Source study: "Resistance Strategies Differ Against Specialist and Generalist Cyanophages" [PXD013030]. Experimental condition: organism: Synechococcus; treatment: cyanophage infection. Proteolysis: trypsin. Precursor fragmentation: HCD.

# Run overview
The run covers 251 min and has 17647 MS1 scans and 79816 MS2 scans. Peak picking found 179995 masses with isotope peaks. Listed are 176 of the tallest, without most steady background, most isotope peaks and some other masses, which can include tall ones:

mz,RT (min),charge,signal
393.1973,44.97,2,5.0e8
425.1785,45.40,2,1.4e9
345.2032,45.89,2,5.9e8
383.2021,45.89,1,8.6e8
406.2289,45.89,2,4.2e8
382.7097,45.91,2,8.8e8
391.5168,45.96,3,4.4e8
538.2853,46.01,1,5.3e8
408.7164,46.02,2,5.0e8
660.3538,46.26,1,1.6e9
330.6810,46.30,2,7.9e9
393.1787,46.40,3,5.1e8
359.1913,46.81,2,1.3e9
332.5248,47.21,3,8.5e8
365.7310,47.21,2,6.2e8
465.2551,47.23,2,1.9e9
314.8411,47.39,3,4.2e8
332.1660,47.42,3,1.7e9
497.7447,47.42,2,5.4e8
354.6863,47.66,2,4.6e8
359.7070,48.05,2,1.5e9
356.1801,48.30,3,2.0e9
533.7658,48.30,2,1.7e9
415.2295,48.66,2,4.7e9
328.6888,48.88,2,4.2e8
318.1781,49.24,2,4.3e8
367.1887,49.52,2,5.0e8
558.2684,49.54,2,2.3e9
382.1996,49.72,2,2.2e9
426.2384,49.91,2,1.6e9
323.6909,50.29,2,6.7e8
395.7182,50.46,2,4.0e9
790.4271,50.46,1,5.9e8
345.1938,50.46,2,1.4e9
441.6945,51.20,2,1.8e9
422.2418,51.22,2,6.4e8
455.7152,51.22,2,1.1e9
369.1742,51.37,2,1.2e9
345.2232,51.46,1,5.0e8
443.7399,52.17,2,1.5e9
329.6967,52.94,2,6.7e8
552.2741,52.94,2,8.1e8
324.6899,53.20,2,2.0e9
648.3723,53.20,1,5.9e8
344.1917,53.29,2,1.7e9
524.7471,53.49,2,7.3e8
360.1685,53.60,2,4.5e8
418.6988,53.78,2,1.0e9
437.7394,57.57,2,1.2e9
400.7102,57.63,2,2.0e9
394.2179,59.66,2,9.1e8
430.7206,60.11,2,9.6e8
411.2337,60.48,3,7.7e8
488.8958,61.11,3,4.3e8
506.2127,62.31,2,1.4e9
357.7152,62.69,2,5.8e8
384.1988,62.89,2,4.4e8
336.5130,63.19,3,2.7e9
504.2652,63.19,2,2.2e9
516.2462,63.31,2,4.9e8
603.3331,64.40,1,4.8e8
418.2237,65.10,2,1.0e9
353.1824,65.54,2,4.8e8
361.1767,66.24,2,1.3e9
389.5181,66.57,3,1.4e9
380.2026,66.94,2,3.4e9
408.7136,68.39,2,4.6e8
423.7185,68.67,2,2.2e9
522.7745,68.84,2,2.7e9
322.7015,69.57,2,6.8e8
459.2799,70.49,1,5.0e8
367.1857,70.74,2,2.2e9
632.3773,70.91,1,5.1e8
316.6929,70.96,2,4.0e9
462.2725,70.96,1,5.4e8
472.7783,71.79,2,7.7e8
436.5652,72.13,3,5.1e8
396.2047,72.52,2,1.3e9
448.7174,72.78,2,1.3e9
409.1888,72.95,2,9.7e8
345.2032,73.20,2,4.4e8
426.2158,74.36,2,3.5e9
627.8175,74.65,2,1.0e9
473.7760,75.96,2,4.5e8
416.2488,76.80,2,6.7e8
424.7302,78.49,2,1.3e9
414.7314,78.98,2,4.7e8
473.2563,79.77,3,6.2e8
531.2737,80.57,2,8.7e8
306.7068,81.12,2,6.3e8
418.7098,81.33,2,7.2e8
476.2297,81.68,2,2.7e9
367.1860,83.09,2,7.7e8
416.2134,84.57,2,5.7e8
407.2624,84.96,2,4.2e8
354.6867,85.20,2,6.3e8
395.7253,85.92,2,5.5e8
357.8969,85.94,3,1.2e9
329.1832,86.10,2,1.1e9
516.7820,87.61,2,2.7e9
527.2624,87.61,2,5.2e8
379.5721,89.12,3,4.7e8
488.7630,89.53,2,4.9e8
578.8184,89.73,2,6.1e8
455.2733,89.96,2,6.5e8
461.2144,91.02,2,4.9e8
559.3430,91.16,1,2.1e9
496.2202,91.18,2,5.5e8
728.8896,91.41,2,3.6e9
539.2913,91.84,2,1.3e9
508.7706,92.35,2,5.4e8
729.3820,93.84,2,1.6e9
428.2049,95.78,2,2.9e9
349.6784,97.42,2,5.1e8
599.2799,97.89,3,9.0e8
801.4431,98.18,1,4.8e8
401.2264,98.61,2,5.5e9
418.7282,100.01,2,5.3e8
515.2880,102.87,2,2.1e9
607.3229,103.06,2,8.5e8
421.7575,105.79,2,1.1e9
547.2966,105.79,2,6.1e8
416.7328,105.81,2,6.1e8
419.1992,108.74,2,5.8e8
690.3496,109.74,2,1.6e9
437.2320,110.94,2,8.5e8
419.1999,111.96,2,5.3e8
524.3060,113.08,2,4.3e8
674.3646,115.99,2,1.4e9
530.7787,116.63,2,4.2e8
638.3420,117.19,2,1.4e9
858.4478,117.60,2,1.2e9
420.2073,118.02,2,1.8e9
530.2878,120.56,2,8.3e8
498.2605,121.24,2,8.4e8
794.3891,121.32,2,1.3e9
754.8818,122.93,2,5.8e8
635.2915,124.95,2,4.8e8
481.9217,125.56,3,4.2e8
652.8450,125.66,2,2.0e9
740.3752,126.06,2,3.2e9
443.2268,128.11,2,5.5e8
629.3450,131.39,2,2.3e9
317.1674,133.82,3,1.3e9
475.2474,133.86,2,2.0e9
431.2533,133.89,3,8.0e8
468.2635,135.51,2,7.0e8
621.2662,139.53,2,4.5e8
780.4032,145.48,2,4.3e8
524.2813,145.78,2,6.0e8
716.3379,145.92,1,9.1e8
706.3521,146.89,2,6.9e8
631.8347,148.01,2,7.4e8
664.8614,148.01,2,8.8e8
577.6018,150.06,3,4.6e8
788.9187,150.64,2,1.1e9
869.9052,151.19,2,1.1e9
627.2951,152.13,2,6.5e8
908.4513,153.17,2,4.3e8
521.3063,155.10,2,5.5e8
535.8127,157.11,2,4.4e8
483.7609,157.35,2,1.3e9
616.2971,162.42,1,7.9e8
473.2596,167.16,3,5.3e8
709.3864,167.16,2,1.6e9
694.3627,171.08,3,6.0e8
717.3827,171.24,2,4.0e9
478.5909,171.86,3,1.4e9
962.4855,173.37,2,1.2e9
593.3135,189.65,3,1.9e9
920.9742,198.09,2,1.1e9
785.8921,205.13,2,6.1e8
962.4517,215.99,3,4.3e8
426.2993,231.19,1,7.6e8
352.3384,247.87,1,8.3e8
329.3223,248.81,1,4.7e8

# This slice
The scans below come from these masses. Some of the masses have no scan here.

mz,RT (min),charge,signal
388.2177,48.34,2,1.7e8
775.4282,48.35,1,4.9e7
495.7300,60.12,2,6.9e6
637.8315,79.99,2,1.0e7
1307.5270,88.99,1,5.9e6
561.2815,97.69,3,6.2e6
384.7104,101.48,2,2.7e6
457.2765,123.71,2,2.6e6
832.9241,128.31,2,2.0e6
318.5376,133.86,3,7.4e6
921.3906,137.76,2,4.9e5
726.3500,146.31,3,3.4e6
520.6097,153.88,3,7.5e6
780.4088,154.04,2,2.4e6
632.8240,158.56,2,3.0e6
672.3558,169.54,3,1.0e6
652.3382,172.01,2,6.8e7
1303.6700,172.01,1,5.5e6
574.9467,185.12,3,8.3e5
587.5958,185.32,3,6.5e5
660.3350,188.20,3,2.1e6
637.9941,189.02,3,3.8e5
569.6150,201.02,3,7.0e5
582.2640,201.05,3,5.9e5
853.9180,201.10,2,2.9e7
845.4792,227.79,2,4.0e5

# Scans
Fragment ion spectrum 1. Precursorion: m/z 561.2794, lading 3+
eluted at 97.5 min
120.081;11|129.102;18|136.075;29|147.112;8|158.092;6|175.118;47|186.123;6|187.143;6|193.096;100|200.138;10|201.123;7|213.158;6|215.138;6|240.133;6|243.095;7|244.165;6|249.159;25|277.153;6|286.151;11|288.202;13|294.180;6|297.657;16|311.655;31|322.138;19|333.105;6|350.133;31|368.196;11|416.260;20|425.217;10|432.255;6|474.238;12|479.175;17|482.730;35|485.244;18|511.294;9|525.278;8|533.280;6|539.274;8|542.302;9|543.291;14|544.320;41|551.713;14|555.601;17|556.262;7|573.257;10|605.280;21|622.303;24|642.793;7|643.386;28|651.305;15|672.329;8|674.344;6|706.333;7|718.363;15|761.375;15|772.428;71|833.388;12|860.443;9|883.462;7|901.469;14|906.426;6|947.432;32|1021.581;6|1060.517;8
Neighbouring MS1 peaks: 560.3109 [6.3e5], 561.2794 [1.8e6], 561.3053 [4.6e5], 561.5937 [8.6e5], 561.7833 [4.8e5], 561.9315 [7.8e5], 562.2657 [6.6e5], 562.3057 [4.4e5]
Assignment: RAEQHLNDLMNQGR
Confidence: 0.99
Alternatives: n/a
Fragment matches: 175.118 -> y1, 474.238 -> y4, 605.280 -> y5, 718.363 -> y6, 833.388 -> y7, 947.432 -> y8, 1060.517 -> y9, 485.244 -> b4, 622.303 -> b5, 311.655 -> b5++, 368.196 -> b6++, 425.217 -> b7++, 482.730 -> b8++, 539.274 -> b9++, 158.092 -> y1-NH3, 555.601 -> parent-NH3+++

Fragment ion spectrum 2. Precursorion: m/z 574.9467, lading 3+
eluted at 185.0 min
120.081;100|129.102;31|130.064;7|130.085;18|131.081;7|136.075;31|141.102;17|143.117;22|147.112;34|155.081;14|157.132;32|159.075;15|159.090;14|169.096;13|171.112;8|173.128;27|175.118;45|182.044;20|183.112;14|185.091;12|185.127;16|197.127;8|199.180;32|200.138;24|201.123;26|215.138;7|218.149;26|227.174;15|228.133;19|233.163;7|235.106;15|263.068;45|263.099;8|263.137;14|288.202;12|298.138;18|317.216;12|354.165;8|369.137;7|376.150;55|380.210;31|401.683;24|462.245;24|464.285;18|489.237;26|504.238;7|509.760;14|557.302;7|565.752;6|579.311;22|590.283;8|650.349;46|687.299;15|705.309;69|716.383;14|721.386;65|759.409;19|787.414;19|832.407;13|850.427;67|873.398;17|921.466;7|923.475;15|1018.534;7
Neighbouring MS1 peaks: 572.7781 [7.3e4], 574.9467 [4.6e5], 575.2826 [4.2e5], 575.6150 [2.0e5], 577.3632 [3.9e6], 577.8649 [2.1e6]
Assignment: DM[Oxidation]LLTDPAEAADFVAK
Confidence: 0.99
Alternatives: n/a
Fragment matches: 147.112 -> y1, 218.149 -> y2, 317.216 -> y3, 464.285 -> y4, 579.311 -> y5, 650.349 -> y6, 721.386 -> y7, 850.427 -> y8, 921.466 -> y9, 509.760 -> y10++, 263.068 -> b2, 376.150 -> b3, 489.237 -> b4, 590.283 -> b5, 705.309 -> b6, 873.398 -> b8, 129.102 -> y1-H2O, 130.085 -> y1-NH3, 200.138 -> y2-H2O, 201.123 -> y2-NH3, 687.299 -> b6-H2O, 141.102 -> internal-PA-CO, 143.117 -> internal-VA-CO, 169.096 -> internal-PA, 171.112 -> internal-VA, 197.127 -> internal-LT-H2O, 199.180 -> internal-LL-CO, 215.138 -> internal-LT, 227.174 -> internal-LL, 298.138 -> internal-PAE, 120.081 -> F immonium

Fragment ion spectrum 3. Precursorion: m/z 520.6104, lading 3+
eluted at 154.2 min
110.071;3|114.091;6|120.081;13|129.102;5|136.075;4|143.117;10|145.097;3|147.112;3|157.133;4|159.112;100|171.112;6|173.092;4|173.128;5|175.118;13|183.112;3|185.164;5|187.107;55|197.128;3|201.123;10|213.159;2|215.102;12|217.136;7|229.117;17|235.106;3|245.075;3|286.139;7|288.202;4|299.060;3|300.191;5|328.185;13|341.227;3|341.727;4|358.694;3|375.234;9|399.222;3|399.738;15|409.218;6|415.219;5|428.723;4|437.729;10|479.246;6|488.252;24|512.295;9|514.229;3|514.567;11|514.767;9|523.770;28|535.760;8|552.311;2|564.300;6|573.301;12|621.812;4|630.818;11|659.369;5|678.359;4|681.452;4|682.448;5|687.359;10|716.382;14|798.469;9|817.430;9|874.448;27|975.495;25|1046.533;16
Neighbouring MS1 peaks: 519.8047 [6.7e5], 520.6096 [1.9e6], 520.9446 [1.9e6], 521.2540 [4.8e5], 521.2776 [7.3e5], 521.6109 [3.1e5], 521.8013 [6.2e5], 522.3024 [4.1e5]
Assignment: SVLDVATGTGFHSIR
Confidence: 0.99
Alternatives: n/a
Fragment matches: 175.118 -> y1, 288.202 -> y2, 375.234 -> y3, 512.295 -> y4, 716.382 -> y6, 358.694 -> y6++, 817.430 -> y7, 409.218 -> y7++, 874.448 -> y8, 437.729 -> y8++, 975.495 -> y9, 488.252 -> y9++, 1046.533 -> y10, 523.770 -> y10++, 573.301 -> y11++, 630.818 -> y12++, 687.359 -> y13++, 187.107 -> b2, 300.191 -> b3, 415.219 -> b4, 428.723 -> y8-H2O++, 479.246 -> y9-H2O++, 514.767 -> y10-H2O++, 564.300 -> y11-H2O++, 621.812 -> y12-H2O++, 678.359 -> y13-H2O++, 159.112 -> a2, 143.117 -> internal-VA-CO, 145.097 -> internal-AT-CO, 171.112 -> internal-VA, 173.092 -> internal-AT, 173.128 -> internal-SI-CO, 183.112 -> internal-SI-H2O, 185.164 -> internal-VL-CO, 201.123 -> internal-SI, 213.159 -> internal-VL, 215.102 -> internal-DV, 229.117 -> internal-LD, 286.139 -> internal-DVA, 328.185 -> internal-VLD, 399.222 -> internal-LDVA, 110.071 -> H immonium, 120.081 -> F immonium

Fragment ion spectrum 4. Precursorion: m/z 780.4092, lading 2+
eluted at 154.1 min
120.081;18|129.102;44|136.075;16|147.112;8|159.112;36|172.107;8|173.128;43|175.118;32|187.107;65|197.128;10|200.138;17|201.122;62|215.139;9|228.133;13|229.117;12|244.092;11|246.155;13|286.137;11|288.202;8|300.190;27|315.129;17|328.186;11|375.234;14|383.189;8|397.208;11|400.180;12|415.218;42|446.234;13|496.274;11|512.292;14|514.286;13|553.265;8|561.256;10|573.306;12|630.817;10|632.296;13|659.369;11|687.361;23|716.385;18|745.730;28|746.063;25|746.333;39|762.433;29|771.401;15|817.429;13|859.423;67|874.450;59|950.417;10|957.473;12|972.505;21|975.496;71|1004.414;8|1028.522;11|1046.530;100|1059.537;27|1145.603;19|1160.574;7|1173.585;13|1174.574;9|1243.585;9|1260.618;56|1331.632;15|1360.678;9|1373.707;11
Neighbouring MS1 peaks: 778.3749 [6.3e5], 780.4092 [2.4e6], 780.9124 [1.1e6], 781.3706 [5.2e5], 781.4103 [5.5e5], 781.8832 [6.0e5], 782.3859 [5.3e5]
The same neutral mass as scan 3, in a different charge state and at about the same time. The peaks in common include that scan's y6, y7, y8, y9, y10, y11++, y12++ and y13++.
Assignment: SVLDVATGTGFHSIR
Confidence: 0.99
Alternatives: n/a
Fragment matches: 175.118 -> y1, 288.202 -> y2, 375.234 -> y3, 512.292 -> y4, 716.385 -> y6, 817.429 -> y7, 874.450 -> y8, 975.496 -> y9, 1046.530 -> y10, 1145.603 -> y11, 573.306 -> y11++, 1260.618 -> y12, 630.817 -> y12++, 1373.707 -> y13, 687.361 -> y13++, 187.107 -> b2, 300.190 -> b3, 415.218 -> b4, 514.286 -> b5, 1028.522 -> y10-H2O, 397.208 -> b4-H2O, 496.274 -> b5-H2O, 159.112 -> a2, 771.401 -> parent-H2O++, 173.128 -> internal-SI-CO, 201.122 -> internal-SI, 229.117 -> internal-LD, 286.137 -> internal-DVA, 328.186 -> internal-VLD, 120.081 -> F immonium

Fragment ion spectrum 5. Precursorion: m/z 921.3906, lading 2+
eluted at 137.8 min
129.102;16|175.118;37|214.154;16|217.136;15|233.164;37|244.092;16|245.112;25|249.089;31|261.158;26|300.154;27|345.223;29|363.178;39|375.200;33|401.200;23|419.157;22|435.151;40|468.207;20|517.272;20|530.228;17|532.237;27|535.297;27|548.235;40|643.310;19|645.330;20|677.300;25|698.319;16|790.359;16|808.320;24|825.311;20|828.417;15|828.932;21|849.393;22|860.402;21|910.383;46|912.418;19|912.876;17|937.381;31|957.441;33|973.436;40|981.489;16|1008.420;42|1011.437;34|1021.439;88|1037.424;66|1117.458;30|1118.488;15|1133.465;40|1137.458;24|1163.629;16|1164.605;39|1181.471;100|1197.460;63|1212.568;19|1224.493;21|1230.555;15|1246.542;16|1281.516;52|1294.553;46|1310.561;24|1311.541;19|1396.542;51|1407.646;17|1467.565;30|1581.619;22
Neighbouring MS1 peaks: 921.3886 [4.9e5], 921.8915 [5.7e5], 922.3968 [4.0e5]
Assignment: IFNADGSEAEMC[Carbamidomethyl]GN[Deamidated]GIR
Confidence: 0.98
Alternatives: n/a
Fragment matches: 175.118 -> y1, 345.223 -> y3, 517.272 -> y5, 677.300 -> y6, 937.381 -> y8, 1008.420 -> y9, 1137.458 -> y10, 1224.493 -> y11, 1281.516 -> y12, 1396.542 -> y13, 1467.565 -> y14, 1581.619 -> y15, 261.158 -> b2, 375.200 -> b3, 233.164 -> a2, 912.876 -> parent-NH3++, 244.092 -> internal-ADG

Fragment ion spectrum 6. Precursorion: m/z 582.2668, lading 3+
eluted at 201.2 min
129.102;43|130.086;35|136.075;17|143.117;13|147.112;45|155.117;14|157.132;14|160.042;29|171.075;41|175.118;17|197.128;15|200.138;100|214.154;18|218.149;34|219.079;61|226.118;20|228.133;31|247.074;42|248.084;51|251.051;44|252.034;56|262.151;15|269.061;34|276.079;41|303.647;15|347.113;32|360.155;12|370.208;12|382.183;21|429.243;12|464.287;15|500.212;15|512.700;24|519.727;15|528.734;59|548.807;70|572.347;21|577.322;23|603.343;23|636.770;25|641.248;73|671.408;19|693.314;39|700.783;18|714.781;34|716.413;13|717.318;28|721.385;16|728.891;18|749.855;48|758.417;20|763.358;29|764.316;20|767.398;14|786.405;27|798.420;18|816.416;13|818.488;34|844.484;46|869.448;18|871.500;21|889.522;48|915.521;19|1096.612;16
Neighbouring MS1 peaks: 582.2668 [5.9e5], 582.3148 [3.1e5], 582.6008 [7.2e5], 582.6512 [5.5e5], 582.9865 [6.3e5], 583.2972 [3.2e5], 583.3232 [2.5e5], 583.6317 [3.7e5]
Relative to scan 2, this peptide measures about 21.96 Da heavier. The peaks in common include that scan's y1, y2, y4 and y7.
Assignment: DMLLTDPAEAADFVAK, carrying a potassium ion in place of a proton (+37.956 Da) at an undetermined site
Confidence: 0.90
Alternatives: n/a
Fragment matches: 147.112 -> y1, 218.149 -> y2, 464.287 -> y4, 721.385 -> y7, 528.734 -> y10++, 636.770 -> y12++, 693.314 -> y13++, 749.855 -> y14++, 247.074 -> b2, 360.155 -> b3, 129.102 -> y1-H2O, 130.086 -> y1-NH3, 200.138 -> y2-H2O, 519.727 -> y10-H2O++, 219.079 -> a2

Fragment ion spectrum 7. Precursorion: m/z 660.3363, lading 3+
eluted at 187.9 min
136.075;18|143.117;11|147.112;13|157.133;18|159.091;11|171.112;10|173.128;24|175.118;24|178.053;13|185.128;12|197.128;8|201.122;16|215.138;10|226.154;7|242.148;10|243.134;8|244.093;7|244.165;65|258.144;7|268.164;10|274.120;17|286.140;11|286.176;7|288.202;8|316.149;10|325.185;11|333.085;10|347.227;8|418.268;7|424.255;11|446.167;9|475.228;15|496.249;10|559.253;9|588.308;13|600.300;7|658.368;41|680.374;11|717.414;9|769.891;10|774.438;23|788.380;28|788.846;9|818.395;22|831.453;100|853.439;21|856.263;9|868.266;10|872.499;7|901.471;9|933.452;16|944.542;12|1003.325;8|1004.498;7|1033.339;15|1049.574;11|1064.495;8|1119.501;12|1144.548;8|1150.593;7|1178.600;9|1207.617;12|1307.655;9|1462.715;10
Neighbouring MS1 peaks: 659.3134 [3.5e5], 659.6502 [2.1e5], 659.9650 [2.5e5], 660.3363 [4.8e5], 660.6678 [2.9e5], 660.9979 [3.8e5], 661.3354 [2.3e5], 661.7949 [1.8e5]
Assignment: IC[Carbamidomethyl]GDLLEEGAQLAIHDPK
Confidence: 0.99
Alternatives: n/a
Fragment matches: 147.112 -> y1, 244.165 -> y2, 496.249 -> y4, 680.374 -> y6, 1049.574 -> y10, 1307.655 -> y12, 853.439 -> y16++, 933.452 -> y17++, 274.120 -> b2, 446.167 -> b4, 559.253 -> b5, 226.154 -> y2-H2O, 286.140 -> internal-GDL, 333.085 -> internal-C[Carbamidomethyl]GD

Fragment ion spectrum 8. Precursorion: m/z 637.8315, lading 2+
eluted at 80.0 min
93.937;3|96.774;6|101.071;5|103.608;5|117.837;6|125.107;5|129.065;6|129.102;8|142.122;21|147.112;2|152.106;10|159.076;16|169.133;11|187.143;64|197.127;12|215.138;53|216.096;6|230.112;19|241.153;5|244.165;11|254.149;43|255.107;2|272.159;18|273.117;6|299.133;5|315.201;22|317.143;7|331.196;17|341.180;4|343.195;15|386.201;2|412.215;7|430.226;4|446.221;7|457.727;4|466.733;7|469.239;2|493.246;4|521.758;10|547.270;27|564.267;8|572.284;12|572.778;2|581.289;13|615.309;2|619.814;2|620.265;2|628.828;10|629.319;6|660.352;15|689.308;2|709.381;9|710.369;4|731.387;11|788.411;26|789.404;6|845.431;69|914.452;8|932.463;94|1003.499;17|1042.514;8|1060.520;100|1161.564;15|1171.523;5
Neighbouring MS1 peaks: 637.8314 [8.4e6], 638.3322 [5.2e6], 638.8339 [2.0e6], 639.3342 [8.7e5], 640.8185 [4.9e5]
Assignment: LTGASGGAITDSPK
Confidence: 0.99
Alternatives: n/a
Fragment matches: 147.112 -> y1, 244.165 -> y2, 331.196 -> y3, 446.221 -> y4, 547.270 -> y5, 660.352 -> y6, 731.387 -> y7, 788.411 -> y8, 845.431 -> y9, 932.463 -> y10, 466.733 -> y10++, 1003.499 -> y11, 1060.520 -> y12, 1161.564 -> y13, 581.289 -> y13++, 215.138 -> b2, 272.159 -> b3, 343.195 -> b4, 430.226 -> b5, 615.309 -> b8, 129.102 -> y1-H2O, 914.452 -> y10-H2O, 457.727 -> y10-H2O++, 493.246 -> y11-H2O++, 1042.514 -> y12-H2O, 521.758 -> y12-H2O++, 572.284 -> y13-H2O++, 572.778 -> y13-NH3++, 197.127 -> b2-H2O, 254.149 -> b3-H2O, 412.215 -> b5-H2O, 469.239 -> b6-H2O, 187.143 -> a2, 315.201 -> a4, 628.828 -> parent-H2O++, 629.319 -> parent-NH3++, 101.071 -> internal-GA-CO, 129.065 -> internal-GA, 159.076 -> internal-TG, 216.096 -> internal-GAS, 230.112 -> internal-TGA, 273.117 -> internal-GASG, 317.143 -> internal-TGAS

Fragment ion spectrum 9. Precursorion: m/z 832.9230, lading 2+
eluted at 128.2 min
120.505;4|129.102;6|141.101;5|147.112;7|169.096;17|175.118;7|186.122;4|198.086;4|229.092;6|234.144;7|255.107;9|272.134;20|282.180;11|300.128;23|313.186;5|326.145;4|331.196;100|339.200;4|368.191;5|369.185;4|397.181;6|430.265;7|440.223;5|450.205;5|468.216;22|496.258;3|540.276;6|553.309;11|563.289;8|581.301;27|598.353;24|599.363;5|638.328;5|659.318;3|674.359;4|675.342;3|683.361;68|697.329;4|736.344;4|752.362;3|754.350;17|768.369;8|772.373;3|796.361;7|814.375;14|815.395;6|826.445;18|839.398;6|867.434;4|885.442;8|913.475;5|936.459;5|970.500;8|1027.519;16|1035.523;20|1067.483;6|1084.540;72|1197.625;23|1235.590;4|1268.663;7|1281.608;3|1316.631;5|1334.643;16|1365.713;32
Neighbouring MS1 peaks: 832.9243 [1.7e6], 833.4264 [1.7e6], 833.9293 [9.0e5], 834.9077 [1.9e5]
Assignment: GGGGAPAIGGGSPMPAVPSK
Confidence: 0.99
Alternatives: n/a
Fragment matches: 147.112 -> y1, 234.144 -> y2, 331.196 -> y3, 430.265 -> y4, 598.353 -> y6, 826.445 -> y8, 913.475 -> y9, 970.500 -> y10, 1027.519 -> y11, 1084.540 -> y12, 1197.625 -> y13, 1268.663 -> y14, 1365.713 -> y15, 683.361 -> y15++, 229.092 -> b4, 300.128 -> b5, 397.181 -> b6, 468.216 -> b7, 581.301 -> b8, 638.328 -> b9, 752.362 -> b11, 839.398 -> b12, 1067.483 -> b14, 1334.643 -> b17, 129.102 -> y1-H2O, 313.186 -> y3-H2O, 674.359 -> y15-H2O++, 450.205 -> b7-H2O, 563.289 -> b8-H2O, 1316.631 -> b17-H2O, 272.134 -> a5, 369.185 -> a6, 440.223 -> a7, 553.309 -> a8, 141.101 -> internal-AP-CO, 169.096 -> internal-AP, 282.180 -> internal-PAI, 339.200 -> internal-PAIG, 496.258 -> internal-PMPAV

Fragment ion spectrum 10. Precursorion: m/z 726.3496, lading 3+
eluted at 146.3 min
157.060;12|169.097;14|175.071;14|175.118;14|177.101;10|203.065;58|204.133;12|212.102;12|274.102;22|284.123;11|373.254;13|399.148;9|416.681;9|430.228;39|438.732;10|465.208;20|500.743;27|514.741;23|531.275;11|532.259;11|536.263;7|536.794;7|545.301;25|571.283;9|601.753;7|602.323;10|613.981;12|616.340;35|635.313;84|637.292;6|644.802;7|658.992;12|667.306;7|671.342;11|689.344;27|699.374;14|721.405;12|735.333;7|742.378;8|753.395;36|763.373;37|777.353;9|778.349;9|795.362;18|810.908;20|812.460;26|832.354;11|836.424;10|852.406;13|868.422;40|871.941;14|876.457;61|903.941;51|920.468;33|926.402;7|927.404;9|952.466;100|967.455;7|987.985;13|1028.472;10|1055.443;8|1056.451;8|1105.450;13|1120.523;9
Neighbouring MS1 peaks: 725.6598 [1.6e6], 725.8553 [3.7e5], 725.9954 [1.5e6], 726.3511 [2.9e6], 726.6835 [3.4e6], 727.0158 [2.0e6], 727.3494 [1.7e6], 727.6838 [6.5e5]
Assignment: SDAPADDYRNPVLM[Oxidation]AGDVVR
Confidence: 0.99
Alternatives: n/a
Fragment matches: 175.118 -> y1, 373.254 -> y3, 545.301 -> y5, 616.340 -> y6, 763.373 -> y7, 876.457 -> y8, 438.732 -> y8++, 536.794 -> y10++, 753.395 -> y13++, 810.908 -> y14++, 868.422 -> y15++, 903.941 -> y16++, 952.466 -> y17++, 635.313 -> y17+++, 987.985 -> y18++, 658.992 -> y18+++, 203.065 -> b2, 274.102 -> b3, 1105.450 -> b10, 601.753 -> b11++, 699.374 -> y7-CH4SO, 812.460 -> y8-CH4SO, 836.424 -> y15-CH4SO++, 871.941 -> y16-CH4SO++, 920.468 -> y17-CH4SO++, 175.071 -> a2, 169.097 -> internal-AP, 212.102 -> internal-NP, 284.123 -> internal-DAP, 399.148 -> internal-PADD

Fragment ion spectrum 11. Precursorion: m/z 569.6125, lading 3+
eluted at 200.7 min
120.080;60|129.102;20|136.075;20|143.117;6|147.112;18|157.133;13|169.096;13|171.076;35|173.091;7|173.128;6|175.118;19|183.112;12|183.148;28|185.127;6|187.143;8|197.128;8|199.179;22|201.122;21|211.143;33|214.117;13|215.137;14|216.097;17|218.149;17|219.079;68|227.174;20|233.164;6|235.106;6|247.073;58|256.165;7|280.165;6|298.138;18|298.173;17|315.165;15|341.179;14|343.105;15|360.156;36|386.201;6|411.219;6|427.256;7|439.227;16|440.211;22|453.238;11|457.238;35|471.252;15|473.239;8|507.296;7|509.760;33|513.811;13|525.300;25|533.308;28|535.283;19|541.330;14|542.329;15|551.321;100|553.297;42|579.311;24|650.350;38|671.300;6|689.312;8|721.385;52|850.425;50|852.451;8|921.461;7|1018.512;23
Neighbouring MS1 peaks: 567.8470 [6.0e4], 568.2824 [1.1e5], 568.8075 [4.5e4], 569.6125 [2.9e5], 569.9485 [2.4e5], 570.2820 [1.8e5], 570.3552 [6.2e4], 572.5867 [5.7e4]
Against scan 2, this peptide measures about 16.00 Da lighter. Recurring here: that scan's y1, y2, y5, y6, y7, y8, y9 and y10++. Shifted by that mass: scan 2's b2 to 247.073, b3 to 360.156, b4 to 473.239, b6 to 689.312.
Assignment: DMLLTDPAEAADFVAK
Confidence: 0.99
Alternatives: n/a
Fragment matches: 147.112 -> y1, 218.149 -> y2, 579.311 -> y5, 650.350 -> y6, 721.385 -> y7, 850.425 -> y8, 921.461 -> y9, 1018.512 -> y10, 509.760 -> y10++, 247.073 -> b2, 360.156 -> b3, 473.239 -> b4, 689.312 -> b6, 129.102 -> y1-H2O, 201.122 -> y2-NH3, 671.300 -> b6-H2O, 219.079 -> a2, 298.138 -> internal-PAE, 440.211 -> internal-PAEAA, 120.080 -> F immonium

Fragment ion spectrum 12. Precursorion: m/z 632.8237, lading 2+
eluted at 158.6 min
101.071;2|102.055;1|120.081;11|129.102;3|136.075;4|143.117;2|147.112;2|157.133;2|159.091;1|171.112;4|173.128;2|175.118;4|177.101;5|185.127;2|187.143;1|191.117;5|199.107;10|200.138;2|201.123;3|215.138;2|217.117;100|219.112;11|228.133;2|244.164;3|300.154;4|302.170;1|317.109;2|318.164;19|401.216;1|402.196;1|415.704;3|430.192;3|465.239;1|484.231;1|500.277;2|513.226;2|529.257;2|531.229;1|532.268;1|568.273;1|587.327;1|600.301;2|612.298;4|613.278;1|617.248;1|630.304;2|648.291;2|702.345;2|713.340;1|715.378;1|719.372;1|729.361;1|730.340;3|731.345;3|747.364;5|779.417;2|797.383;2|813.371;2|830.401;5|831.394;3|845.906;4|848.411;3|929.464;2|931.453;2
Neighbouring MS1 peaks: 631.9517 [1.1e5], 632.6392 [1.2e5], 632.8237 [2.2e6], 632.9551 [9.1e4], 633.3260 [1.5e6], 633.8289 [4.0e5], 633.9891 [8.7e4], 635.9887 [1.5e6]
Assignment: FAVSDNITVTPT
Confidence: 0.85
Alternatives: something else, probability 0.15
Fragment matches: 217.117 -> y2, 318.164 -> y3, 219.112 -> b2, 747.364 -> b7, 848.411 -> b8, 102.055 -> y1-H2O, 199.107 -> y2-H2O, 300.154 -> y3-H2O, 617.248 -> b6-NH3, 730.340 -> b7-NH3, 830.401 -> b8-H2O, 929.464 -> b9-H2O, 191.117 -> a2, 719.372 -> a7, 143.117 -> internal-AV-CO, 171.112 -> internal-AV, 173.128 -> internal-TV-CO, 187.143 -> internal-IT-CO, 200.138 -> internal-NI-CO, 201.123 -> internal-TV, 215.138 -> internal-IT, 228.133 -> internal-NI, 302.170 -> internal-TVT, 317.109 -> internal-SDN, 430.192 -> internal-SDNI, 120.081 -> F immonium

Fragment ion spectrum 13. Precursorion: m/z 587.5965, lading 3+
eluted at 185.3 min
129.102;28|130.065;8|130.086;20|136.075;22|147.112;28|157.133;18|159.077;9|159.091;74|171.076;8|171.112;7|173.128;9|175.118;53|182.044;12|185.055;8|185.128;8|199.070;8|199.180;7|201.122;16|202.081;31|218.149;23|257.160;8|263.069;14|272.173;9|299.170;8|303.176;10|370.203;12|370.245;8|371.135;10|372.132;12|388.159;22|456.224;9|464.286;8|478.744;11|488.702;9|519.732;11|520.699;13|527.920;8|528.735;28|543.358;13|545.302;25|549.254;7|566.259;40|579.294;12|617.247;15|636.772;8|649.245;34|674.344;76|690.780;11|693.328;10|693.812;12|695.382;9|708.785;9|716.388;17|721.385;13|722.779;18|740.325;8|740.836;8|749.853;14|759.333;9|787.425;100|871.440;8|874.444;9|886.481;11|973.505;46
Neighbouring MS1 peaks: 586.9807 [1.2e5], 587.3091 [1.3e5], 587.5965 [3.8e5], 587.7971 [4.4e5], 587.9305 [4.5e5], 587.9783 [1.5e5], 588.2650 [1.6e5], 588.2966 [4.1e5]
Assignment: DM[Oxidation]LLTDPAEAADFVAK with a potassium ion in place of a proton (+37.956 Da) (unlocalised)
Confidence: 0.40
Alternatives: something else, probability 0.60
Fragment matches: 147.112 -> y1, 218.149 -> y2, 464.286 -> y4, 721.385 -> y7, 636.772 -> y12++, 693.328 -> y13++, 749.853 -> y14++, 549.254 -> y15+++, 263.069 -> b2, 129.102 -> y1-H2O, 130.086 -> y1-NH3, 201.122 -> y2-NH3, 199.070 -> b2-CH4SO, 566.259 -> parent-CH4SO+++

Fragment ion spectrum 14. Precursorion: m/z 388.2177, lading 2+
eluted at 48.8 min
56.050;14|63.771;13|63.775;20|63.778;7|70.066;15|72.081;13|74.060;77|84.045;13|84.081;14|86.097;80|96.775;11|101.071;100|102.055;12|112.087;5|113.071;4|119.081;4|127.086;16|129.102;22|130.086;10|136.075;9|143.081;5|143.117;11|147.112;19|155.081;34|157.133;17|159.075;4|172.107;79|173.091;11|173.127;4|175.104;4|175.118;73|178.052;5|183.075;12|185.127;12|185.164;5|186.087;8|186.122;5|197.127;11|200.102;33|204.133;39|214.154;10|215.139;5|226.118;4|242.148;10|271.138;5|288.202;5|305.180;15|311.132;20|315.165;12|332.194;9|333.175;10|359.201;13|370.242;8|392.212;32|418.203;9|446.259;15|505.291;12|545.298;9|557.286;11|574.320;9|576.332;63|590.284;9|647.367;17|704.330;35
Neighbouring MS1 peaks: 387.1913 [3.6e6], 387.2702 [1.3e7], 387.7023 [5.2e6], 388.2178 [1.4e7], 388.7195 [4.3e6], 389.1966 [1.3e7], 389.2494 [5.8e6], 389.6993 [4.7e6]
Assignment: [Carbamidomethyl]-AAAISTGK
Confidence: 0.85
Alternatives: something else, probability 0.15
Fragment matches: 147.112 -> y1, 204.133 -> y2, 305.180 -> y3, 392.212 -> y4, 505.291 -> y5, 576.332 -> y6, 647.367 -> y7, 200.102 -> b2, 271.138 -> b3, 129.102 -> y1-H2O, 130.086 -> y1-NH3, 186.122 -> y2-H2O, 101.071 -> a1, 172.107 -> a2, 143.081 -> internal-AA, 157.133 -> internal-AI-CO, 159.075 -> internal-TG, 185.127 -> internal-AI, 74.060 -> T immonium, 84.081 -> K-NH3 immonium, 86.097 -> L/I immonium

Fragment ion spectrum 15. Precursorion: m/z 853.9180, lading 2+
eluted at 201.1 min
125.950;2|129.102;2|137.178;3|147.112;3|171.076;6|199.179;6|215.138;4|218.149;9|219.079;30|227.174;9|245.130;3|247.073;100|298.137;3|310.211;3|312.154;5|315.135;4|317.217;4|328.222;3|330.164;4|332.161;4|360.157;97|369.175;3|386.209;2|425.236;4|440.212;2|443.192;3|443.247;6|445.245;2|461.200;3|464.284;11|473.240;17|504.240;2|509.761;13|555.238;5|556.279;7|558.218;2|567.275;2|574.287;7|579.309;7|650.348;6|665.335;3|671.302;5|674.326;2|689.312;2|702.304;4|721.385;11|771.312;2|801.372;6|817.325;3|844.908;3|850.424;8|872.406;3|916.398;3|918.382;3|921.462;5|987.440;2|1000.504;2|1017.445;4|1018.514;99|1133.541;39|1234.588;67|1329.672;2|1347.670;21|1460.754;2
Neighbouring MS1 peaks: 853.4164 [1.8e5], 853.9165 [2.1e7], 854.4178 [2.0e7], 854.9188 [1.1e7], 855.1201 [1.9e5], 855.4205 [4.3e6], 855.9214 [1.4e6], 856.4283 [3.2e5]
Same neutral mass as scan 11, in a different charge state and at about the same time. The peaks in common include that scan's y2, y5, y6, y7, y8, y9, y10 and y10++.
Assignment: DMLLTDPAEAADFVAK
Confidence: 0.99
Alternatives: n/a
Fragment matches: 147.112 -> y1, 218.149 -> y2, 317.217 -> y3, 464.284 -> y4, 579.309 -> y5, 650.348 -> y6, 721.385 -> y7, 850.424 -> y8, 921.462 -> y9, 1018.514 -> y10, 509.761 -> y10++, 1133.541 -> y11, 567.275 -> y11++, 1234.588 -> y12, 1347.670 -> y13, 1460.754 -> y14, 247.073 -> b2, 360.157 -> b3, 473.240 -> b4, 574.287 -> b5, 689.312 -> b6, 129.102 -> y1-H2O, 1000.504 -> y10-H2O, 1329.672 -> y13-H2O, 665.335 -> y13-H2O++, 556.279 -> b5-H2O, 671.302 -> b6-H2O, 219.079 -> a2, 332.161 -> a3, 445.245 -> a4, 844.908 -> parent-H2O++, 199.179 -> internal-LL-CO, 215.138 -> internal-LT, 227.174 -> internal-LL, 245.130 -> internal-ML, 298.137 -> internal-PAE, 310.211 -> internal-LLT-H2O, 312.154 -> internal-LTD-H2O, 328.222 -> internal-LLT, 330.164 -> internal-LTD, 369.175 -> internal-PAEA, 440.212 -> internal-PAEAA, 443.247 -> internal-LLTD, 555.238 -> internal-PAEAAD

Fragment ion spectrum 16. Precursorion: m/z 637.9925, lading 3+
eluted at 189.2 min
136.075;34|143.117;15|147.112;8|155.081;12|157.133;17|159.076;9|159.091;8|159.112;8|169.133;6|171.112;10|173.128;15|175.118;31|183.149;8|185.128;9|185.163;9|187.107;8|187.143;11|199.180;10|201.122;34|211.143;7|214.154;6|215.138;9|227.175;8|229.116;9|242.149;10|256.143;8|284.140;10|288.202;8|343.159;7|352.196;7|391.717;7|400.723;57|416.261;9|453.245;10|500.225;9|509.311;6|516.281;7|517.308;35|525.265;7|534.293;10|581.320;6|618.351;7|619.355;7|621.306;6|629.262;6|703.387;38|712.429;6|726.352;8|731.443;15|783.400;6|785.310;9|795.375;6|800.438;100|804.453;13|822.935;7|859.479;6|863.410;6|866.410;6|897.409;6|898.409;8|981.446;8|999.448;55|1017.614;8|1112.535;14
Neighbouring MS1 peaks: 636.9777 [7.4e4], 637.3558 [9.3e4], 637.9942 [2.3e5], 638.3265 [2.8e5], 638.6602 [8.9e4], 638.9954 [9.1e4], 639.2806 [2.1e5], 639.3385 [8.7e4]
Assignment: TLHTWSSADLPWTLQR
Confidence: 0.99
Alternatives: n/a
Fragment matches: 175.118 -> y1, 416.261 -> y3, 517.308 -> y4, 703.387 -> y5, 800.438 -> y6, 400.723 -> y6++, 215.138 -> b2, 352.196 -> b3, 453.245 -> b4, 726.352 -> b6, 999.448 -> b9, 500.225 -> b9++, 1112.535 -> b10, 391.717 -> y6-H2O++, 621.306 -> b5-H2O, 795.375 -> b7-H2O, 866.410 -> b8-H2O, 981.446 -> b9-H2O, 187.143 -> a2, 159.076 -> internal-SA, 183.149 -> internal-LP-CO, 201.122 -> internal-DL-CO, 211.143 -> internal-LP, 214.154 -> internal-LQ-CO, 229.116 -> internal-DL, 242.149 -> internal-LQ, 256.143 -> internal-PW-CO, 284.140 -> internal-PW, 159.091 -> W immonium

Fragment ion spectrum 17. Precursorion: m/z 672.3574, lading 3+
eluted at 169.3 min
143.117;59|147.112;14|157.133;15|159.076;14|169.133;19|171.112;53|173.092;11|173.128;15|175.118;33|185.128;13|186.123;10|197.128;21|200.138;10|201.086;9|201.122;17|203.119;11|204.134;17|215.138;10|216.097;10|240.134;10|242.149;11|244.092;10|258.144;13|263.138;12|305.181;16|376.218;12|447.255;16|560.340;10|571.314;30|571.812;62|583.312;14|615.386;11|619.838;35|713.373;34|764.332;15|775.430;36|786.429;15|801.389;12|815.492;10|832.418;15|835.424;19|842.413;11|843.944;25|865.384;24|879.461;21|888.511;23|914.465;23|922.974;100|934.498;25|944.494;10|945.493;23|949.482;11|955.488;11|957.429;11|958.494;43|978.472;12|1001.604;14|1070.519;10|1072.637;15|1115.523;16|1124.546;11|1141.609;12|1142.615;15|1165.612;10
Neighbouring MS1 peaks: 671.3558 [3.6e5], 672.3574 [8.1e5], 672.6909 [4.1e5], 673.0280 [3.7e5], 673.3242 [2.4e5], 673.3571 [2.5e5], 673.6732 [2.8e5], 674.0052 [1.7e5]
Assignment: VASADFTNHALISQLAATGK
Confidence: 0.99
Alternatives: n/a
Fragment matches: 147.112 -> y1, 204.134 -> y2, 305.181 -> y3, 376.218 -> y4, 447.255 -> y5, 560.340 -> y6, 775.430 -> y8, 888.511 -> y9, 1001.604 -> y10, 1072.637 -> y11, 786.429 -> y15++, 843.944 -> y16++, 879.461 -> y17++, 922.974 -> y18++, 958.494 -> y19++, 171.112 -> b2, 258.144 -> b3, 186.123 -> y2-H2O, 835.424 -> y16-NH3++, 914.465 -> y18-NH3++, 949.482 -> y19-H2O++, 240.134 -> b3-H2O, 143.117 -> a2, 157.133 -> internal-AL-CO, 159.076 -> internal-AS, 173.092 -> internal-AT, 173.128 -> internal-IS-CO, 185.128 -> internal-AL, 201.122 -> internal-IS, 216.097 -> internal-TN, 242.149 -> internal-QL

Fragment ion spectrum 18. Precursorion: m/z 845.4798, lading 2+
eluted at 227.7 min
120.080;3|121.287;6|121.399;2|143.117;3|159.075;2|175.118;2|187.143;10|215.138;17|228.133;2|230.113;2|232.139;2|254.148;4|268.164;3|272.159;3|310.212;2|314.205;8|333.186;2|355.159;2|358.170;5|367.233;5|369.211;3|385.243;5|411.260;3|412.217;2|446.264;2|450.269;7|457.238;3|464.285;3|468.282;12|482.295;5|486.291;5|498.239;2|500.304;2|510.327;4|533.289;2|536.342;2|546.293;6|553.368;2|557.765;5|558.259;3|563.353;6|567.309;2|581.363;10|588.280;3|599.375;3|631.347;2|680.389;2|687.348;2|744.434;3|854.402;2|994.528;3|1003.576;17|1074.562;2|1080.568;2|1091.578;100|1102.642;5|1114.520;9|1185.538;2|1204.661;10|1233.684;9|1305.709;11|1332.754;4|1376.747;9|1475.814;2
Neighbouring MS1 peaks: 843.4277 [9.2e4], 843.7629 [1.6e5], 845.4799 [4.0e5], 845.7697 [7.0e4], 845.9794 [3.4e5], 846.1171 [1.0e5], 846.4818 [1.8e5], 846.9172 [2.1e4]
Assignment: TLVATLPSYLNALTGR
Confidence: 0.99
Alternatives: n/a
Fragment matches: 175.118 -> y1, 232.139 -> y2, 333.186 -> y3, 631.347 -> y6, 744.434 -> y7, 994.528 -> y9, 1091.578 -> y10, 546.293 -> y10++, 1204.661 -> y11, 1305.709 -> y12, 1376.747 -> y13, 1475.814 -> y14, 215.138 -> b2, 314.205 -> b3, 385.243 -> b4, 486.291 -> b5, 599.375 -> b6, 1074.562 -> y10-NH3, 367.233 -> b4-H2O, 468.282 -> b5-H2O, 581.363 -> b6-H2O, 187.143 -> a2, 159.075 -> internal-TG, 228.133 -> internal-LN, 254.148 -> internal-VAT-H2O, 272.159 -> internal-VAT

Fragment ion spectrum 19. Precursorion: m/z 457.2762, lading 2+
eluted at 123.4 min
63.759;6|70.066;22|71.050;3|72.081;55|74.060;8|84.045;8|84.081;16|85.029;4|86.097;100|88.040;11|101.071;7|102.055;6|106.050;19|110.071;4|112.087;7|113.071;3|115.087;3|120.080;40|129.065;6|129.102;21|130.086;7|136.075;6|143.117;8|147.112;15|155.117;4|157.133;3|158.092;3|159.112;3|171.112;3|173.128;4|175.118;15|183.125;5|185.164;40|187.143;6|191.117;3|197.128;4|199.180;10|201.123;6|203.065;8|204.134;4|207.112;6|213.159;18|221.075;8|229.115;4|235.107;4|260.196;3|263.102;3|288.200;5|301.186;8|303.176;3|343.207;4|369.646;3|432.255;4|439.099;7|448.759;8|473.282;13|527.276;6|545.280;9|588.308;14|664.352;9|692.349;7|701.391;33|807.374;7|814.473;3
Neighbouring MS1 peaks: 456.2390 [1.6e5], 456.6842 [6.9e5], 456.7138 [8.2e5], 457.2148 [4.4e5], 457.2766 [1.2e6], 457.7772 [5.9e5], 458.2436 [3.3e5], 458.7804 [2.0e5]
Assignment: VLLDGQLR
Confidence: 0.99
Alternatives: n/a
Fragment matches: 175.118 -> y1, 288.200 -> y2, 473.282 -> y4, 588.308 -> y5, 701.391 -> y6, 814.473 -> y7, 213.159 -> b2, 158.092 -> y1-NH3, 185.164 -> a2, 448.759 -> parent-NH3++, 201.123 -> internal-LD-CO, 229.115 -> internal-LD, 72.081 -> V immonium, 84.045 -> Q-NH3 immonium, 86.097 -> L/I immonium, 88.040 -> D immonium, 101.071 -> Q immonium, 112.087 -> R-NH3 immonium

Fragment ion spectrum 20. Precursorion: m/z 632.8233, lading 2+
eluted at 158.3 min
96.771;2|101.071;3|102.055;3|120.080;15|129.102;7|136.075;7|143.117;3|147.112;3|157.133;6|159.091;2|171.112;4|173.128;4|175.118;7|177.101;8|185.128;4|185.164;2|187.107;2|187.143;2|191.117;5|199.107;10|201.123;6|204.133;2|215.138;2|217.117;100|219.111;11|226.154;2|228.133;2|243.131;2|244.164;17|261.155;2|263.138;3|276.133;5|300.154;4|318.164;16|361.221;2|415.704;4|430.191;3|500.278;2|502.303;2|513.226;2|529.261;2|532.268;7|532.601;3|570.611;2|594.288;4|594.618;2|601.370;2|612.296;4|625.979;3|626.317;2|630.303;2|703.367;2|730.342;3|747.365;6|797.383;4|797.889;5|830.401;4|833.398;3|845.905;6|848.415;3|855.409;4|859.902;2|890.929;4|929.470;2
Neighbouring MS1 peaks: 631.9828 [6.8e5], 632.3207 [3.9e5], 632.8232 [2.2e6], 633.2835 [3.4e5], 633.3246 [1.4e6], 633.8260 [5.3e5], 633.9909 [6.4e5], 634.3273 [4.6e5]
The same precursor as scan 12 and at about the same time. Recurring here: scan 12's b2, b7, b8, y2 and y3.
Assignment: FAVSDNITVTPT
Confidence: 0.85
Alternatives: something else, probability 0.15
Fragment matches: 217.117 -> y2, 318.164 -> y3, 219.111 -> b2, 747.365 -> b7, 848.415 -> b8, 102.055 -> y1-H2O, 199.107 -> y2-H2O, 300.154 -> y3-H2O, 730.342 -> b7-NH3, 830.401 -> b8-H2O, 929.470 -> b9-H2O, 191.117 -> a2, 143.117 -> internal-AV-CO, 171.112 -> internal-AV, 173.128 -> internal-TV-CO, 187.107 -> internal-VS, 187.143 -> internal-IT-CO, 201.123 -> internal-TV, 215.138 -> internal-IT, 228.133 -> internal-NI, 430.191 -> internal-SDNI, 120.080 -> F immonium

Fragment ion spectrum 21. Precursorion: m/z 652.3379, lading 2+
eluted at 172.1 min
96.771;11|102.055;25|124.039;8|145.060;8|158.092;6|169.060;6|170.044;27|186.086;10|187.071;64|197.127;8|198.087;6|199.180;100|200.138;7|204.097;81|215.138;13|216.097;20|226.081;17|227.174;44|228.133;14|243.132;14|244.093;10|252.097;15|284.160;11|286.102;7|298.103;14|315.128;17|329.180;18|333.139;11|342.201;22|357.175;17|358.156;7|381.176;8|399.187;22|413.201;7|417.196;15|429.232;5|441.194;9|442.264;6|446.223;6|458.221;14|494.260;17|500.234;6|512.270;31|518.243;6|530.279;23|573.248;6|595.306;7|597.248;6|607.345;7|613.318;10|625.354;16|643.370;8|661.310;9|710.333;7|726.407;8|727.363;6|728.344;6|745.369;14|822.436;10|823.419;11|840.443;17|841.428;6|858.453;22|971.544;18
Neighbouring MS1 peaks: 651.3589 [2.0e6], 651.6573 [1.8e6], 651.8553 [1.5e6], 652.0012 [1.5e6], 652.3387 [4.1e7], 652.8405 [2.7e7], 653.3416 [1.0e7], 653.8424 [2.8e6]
Assignment: LIDSTITNLENA
Confidence: 0.99
Alternatives: n/a
Fragment matches: 204.097 -> y2, 333.139 -> y3, 446.223 -> y4, 661.310 -> y6, 227.174 -> b2, 342.201 -> b3, 429.232 -> b4, 530.279 -> b5, 858.453 -> b8, 971.544 -> b9, 186.086 -> y2-H2O, 187.071 -> y2-NH3, 315.128 -> y3-H2O, 512.270 -> b5-H2O, 625.354 -> b6-H2O, 726.407 -> b7-H2O, 840.443 -> b8-H2O, 841.428 -> b8-NH3, 199.180 -> a2, 197.127 -> internal-TI-H2O, 198.087 -> internal-TN-H2O, 200.138 -> internal-NL-CO, 215.138 -> internal-TI, 216.097 -> internal-TN, 226.081 -> internal-EN-H2O, 228.133 -> internal-NL, 243.132 -> internal-LE, 244.093 -> internal-EN, 329.180 -> internal-ITN, 357.175 -> internal-NLE, 417.196 -> internal-IDST, 442.264 -> internal-ITNL, 458.221 -> internal-TNLE, 102.055 -> E immonium

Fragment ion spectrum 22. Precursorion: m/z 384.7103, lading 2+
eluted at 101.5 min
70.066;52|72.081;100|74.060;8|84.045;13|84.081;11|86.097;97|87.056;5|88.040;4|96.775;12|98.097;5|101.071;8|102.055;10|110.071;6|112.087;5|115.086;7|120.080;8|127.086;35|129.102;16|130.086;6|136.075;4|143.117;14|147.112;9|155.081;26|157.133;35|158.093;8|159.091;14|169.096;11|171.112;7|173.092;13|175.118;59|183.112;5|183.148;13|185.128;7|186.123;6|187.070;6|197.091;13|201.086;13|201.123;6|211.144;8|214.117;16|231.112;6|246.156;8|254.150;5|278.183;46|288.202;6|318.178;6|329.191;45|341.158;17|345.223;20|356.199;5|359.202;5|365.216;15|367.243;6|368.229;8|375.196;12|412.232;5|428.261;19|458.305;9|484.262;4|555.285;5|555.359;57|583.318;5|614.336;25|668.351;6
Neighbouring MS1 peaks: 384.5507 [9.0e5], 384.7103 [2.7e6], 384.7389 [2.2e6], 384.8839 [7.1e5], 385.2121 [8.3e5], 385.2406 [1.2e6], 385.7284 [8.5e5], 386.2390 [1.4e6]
Assignment: GPWVPGR
Confidence: 0.70
Alternatives: something else, probability 0.30
Fragment matches: 175.118 -> y1, 329.191 -> y3, 428.261 -> y4, 614.336 -> y5, 356.199 -> y6++, 155.081 -> b2, 341.158 -> b3, 158.093 -> y1-NH3, 127.086 -> a2, 254.150 -> internal-VPG, 70.066 -> P immonium, 72.081 -> V immonium, 112.087 -> R-NH3 immonium, 159.091 -> W immonium

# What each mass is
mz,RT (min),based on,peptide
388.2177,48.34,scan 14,[Carbamidomethyl]-AAAISTGK
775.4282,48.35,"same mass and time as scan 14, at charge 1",[Carbamidomethyl]-AAAISTGK
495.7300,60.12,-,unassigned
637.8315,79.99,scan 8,LTGASGGAITDSPK
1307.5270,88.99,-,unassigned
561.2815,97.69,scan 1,RAEQHLNDLMNQGR
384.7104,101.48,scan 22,GPWVPGR (uncertain)
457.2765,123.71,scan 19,VLLDGQLR
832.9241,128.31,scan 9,GGGGAPAIGGGSPMPAVPSK
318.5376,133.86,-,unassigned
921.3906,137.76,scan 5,IFNADGSEAEMC[Carbamidomethyl]GN[Deamidated]GIR
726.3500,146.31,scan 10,SDAPADDYRNPVLM[Oxidation]AGDVVR
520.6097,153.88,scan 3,SVLDVATGTGFHSIR
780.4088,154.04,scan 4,SVLDVATGTGFHSIR
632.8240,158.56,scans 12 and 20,FAVSDNITVTPT
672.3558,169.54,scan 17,VASADFTNHALISQLAATGK
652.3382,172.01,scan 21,LIDSTITNLENA
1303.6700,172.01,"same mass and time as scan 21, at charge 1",LIDSTITNLENA
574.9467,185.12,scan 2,DM[Oxidation]LLTDPAEAADFVAK
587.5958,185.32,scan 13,DM[Oxidation]LLTDPAEAADFVAK with a potassium ion in place of a proton (+37.956 Da); the site is not settled (only a guess)
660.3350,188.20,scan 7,IC[Carbamidomethyl]GDLLEEGAQLAIHDPK
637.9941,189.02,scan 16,TLHTWSSADLPWTLQR
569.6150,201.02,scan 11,DMLLTDPAEAADFVAK
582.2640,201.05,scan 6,"DMLLTDPAEAADFVAK and a potassium ion in place of a proton (+37.956 Da), position not fixed by the fragments"
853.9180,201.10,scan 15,DMLLTDPAEAADFVAK
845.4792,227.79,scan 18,TLVATLPSYLNALTGR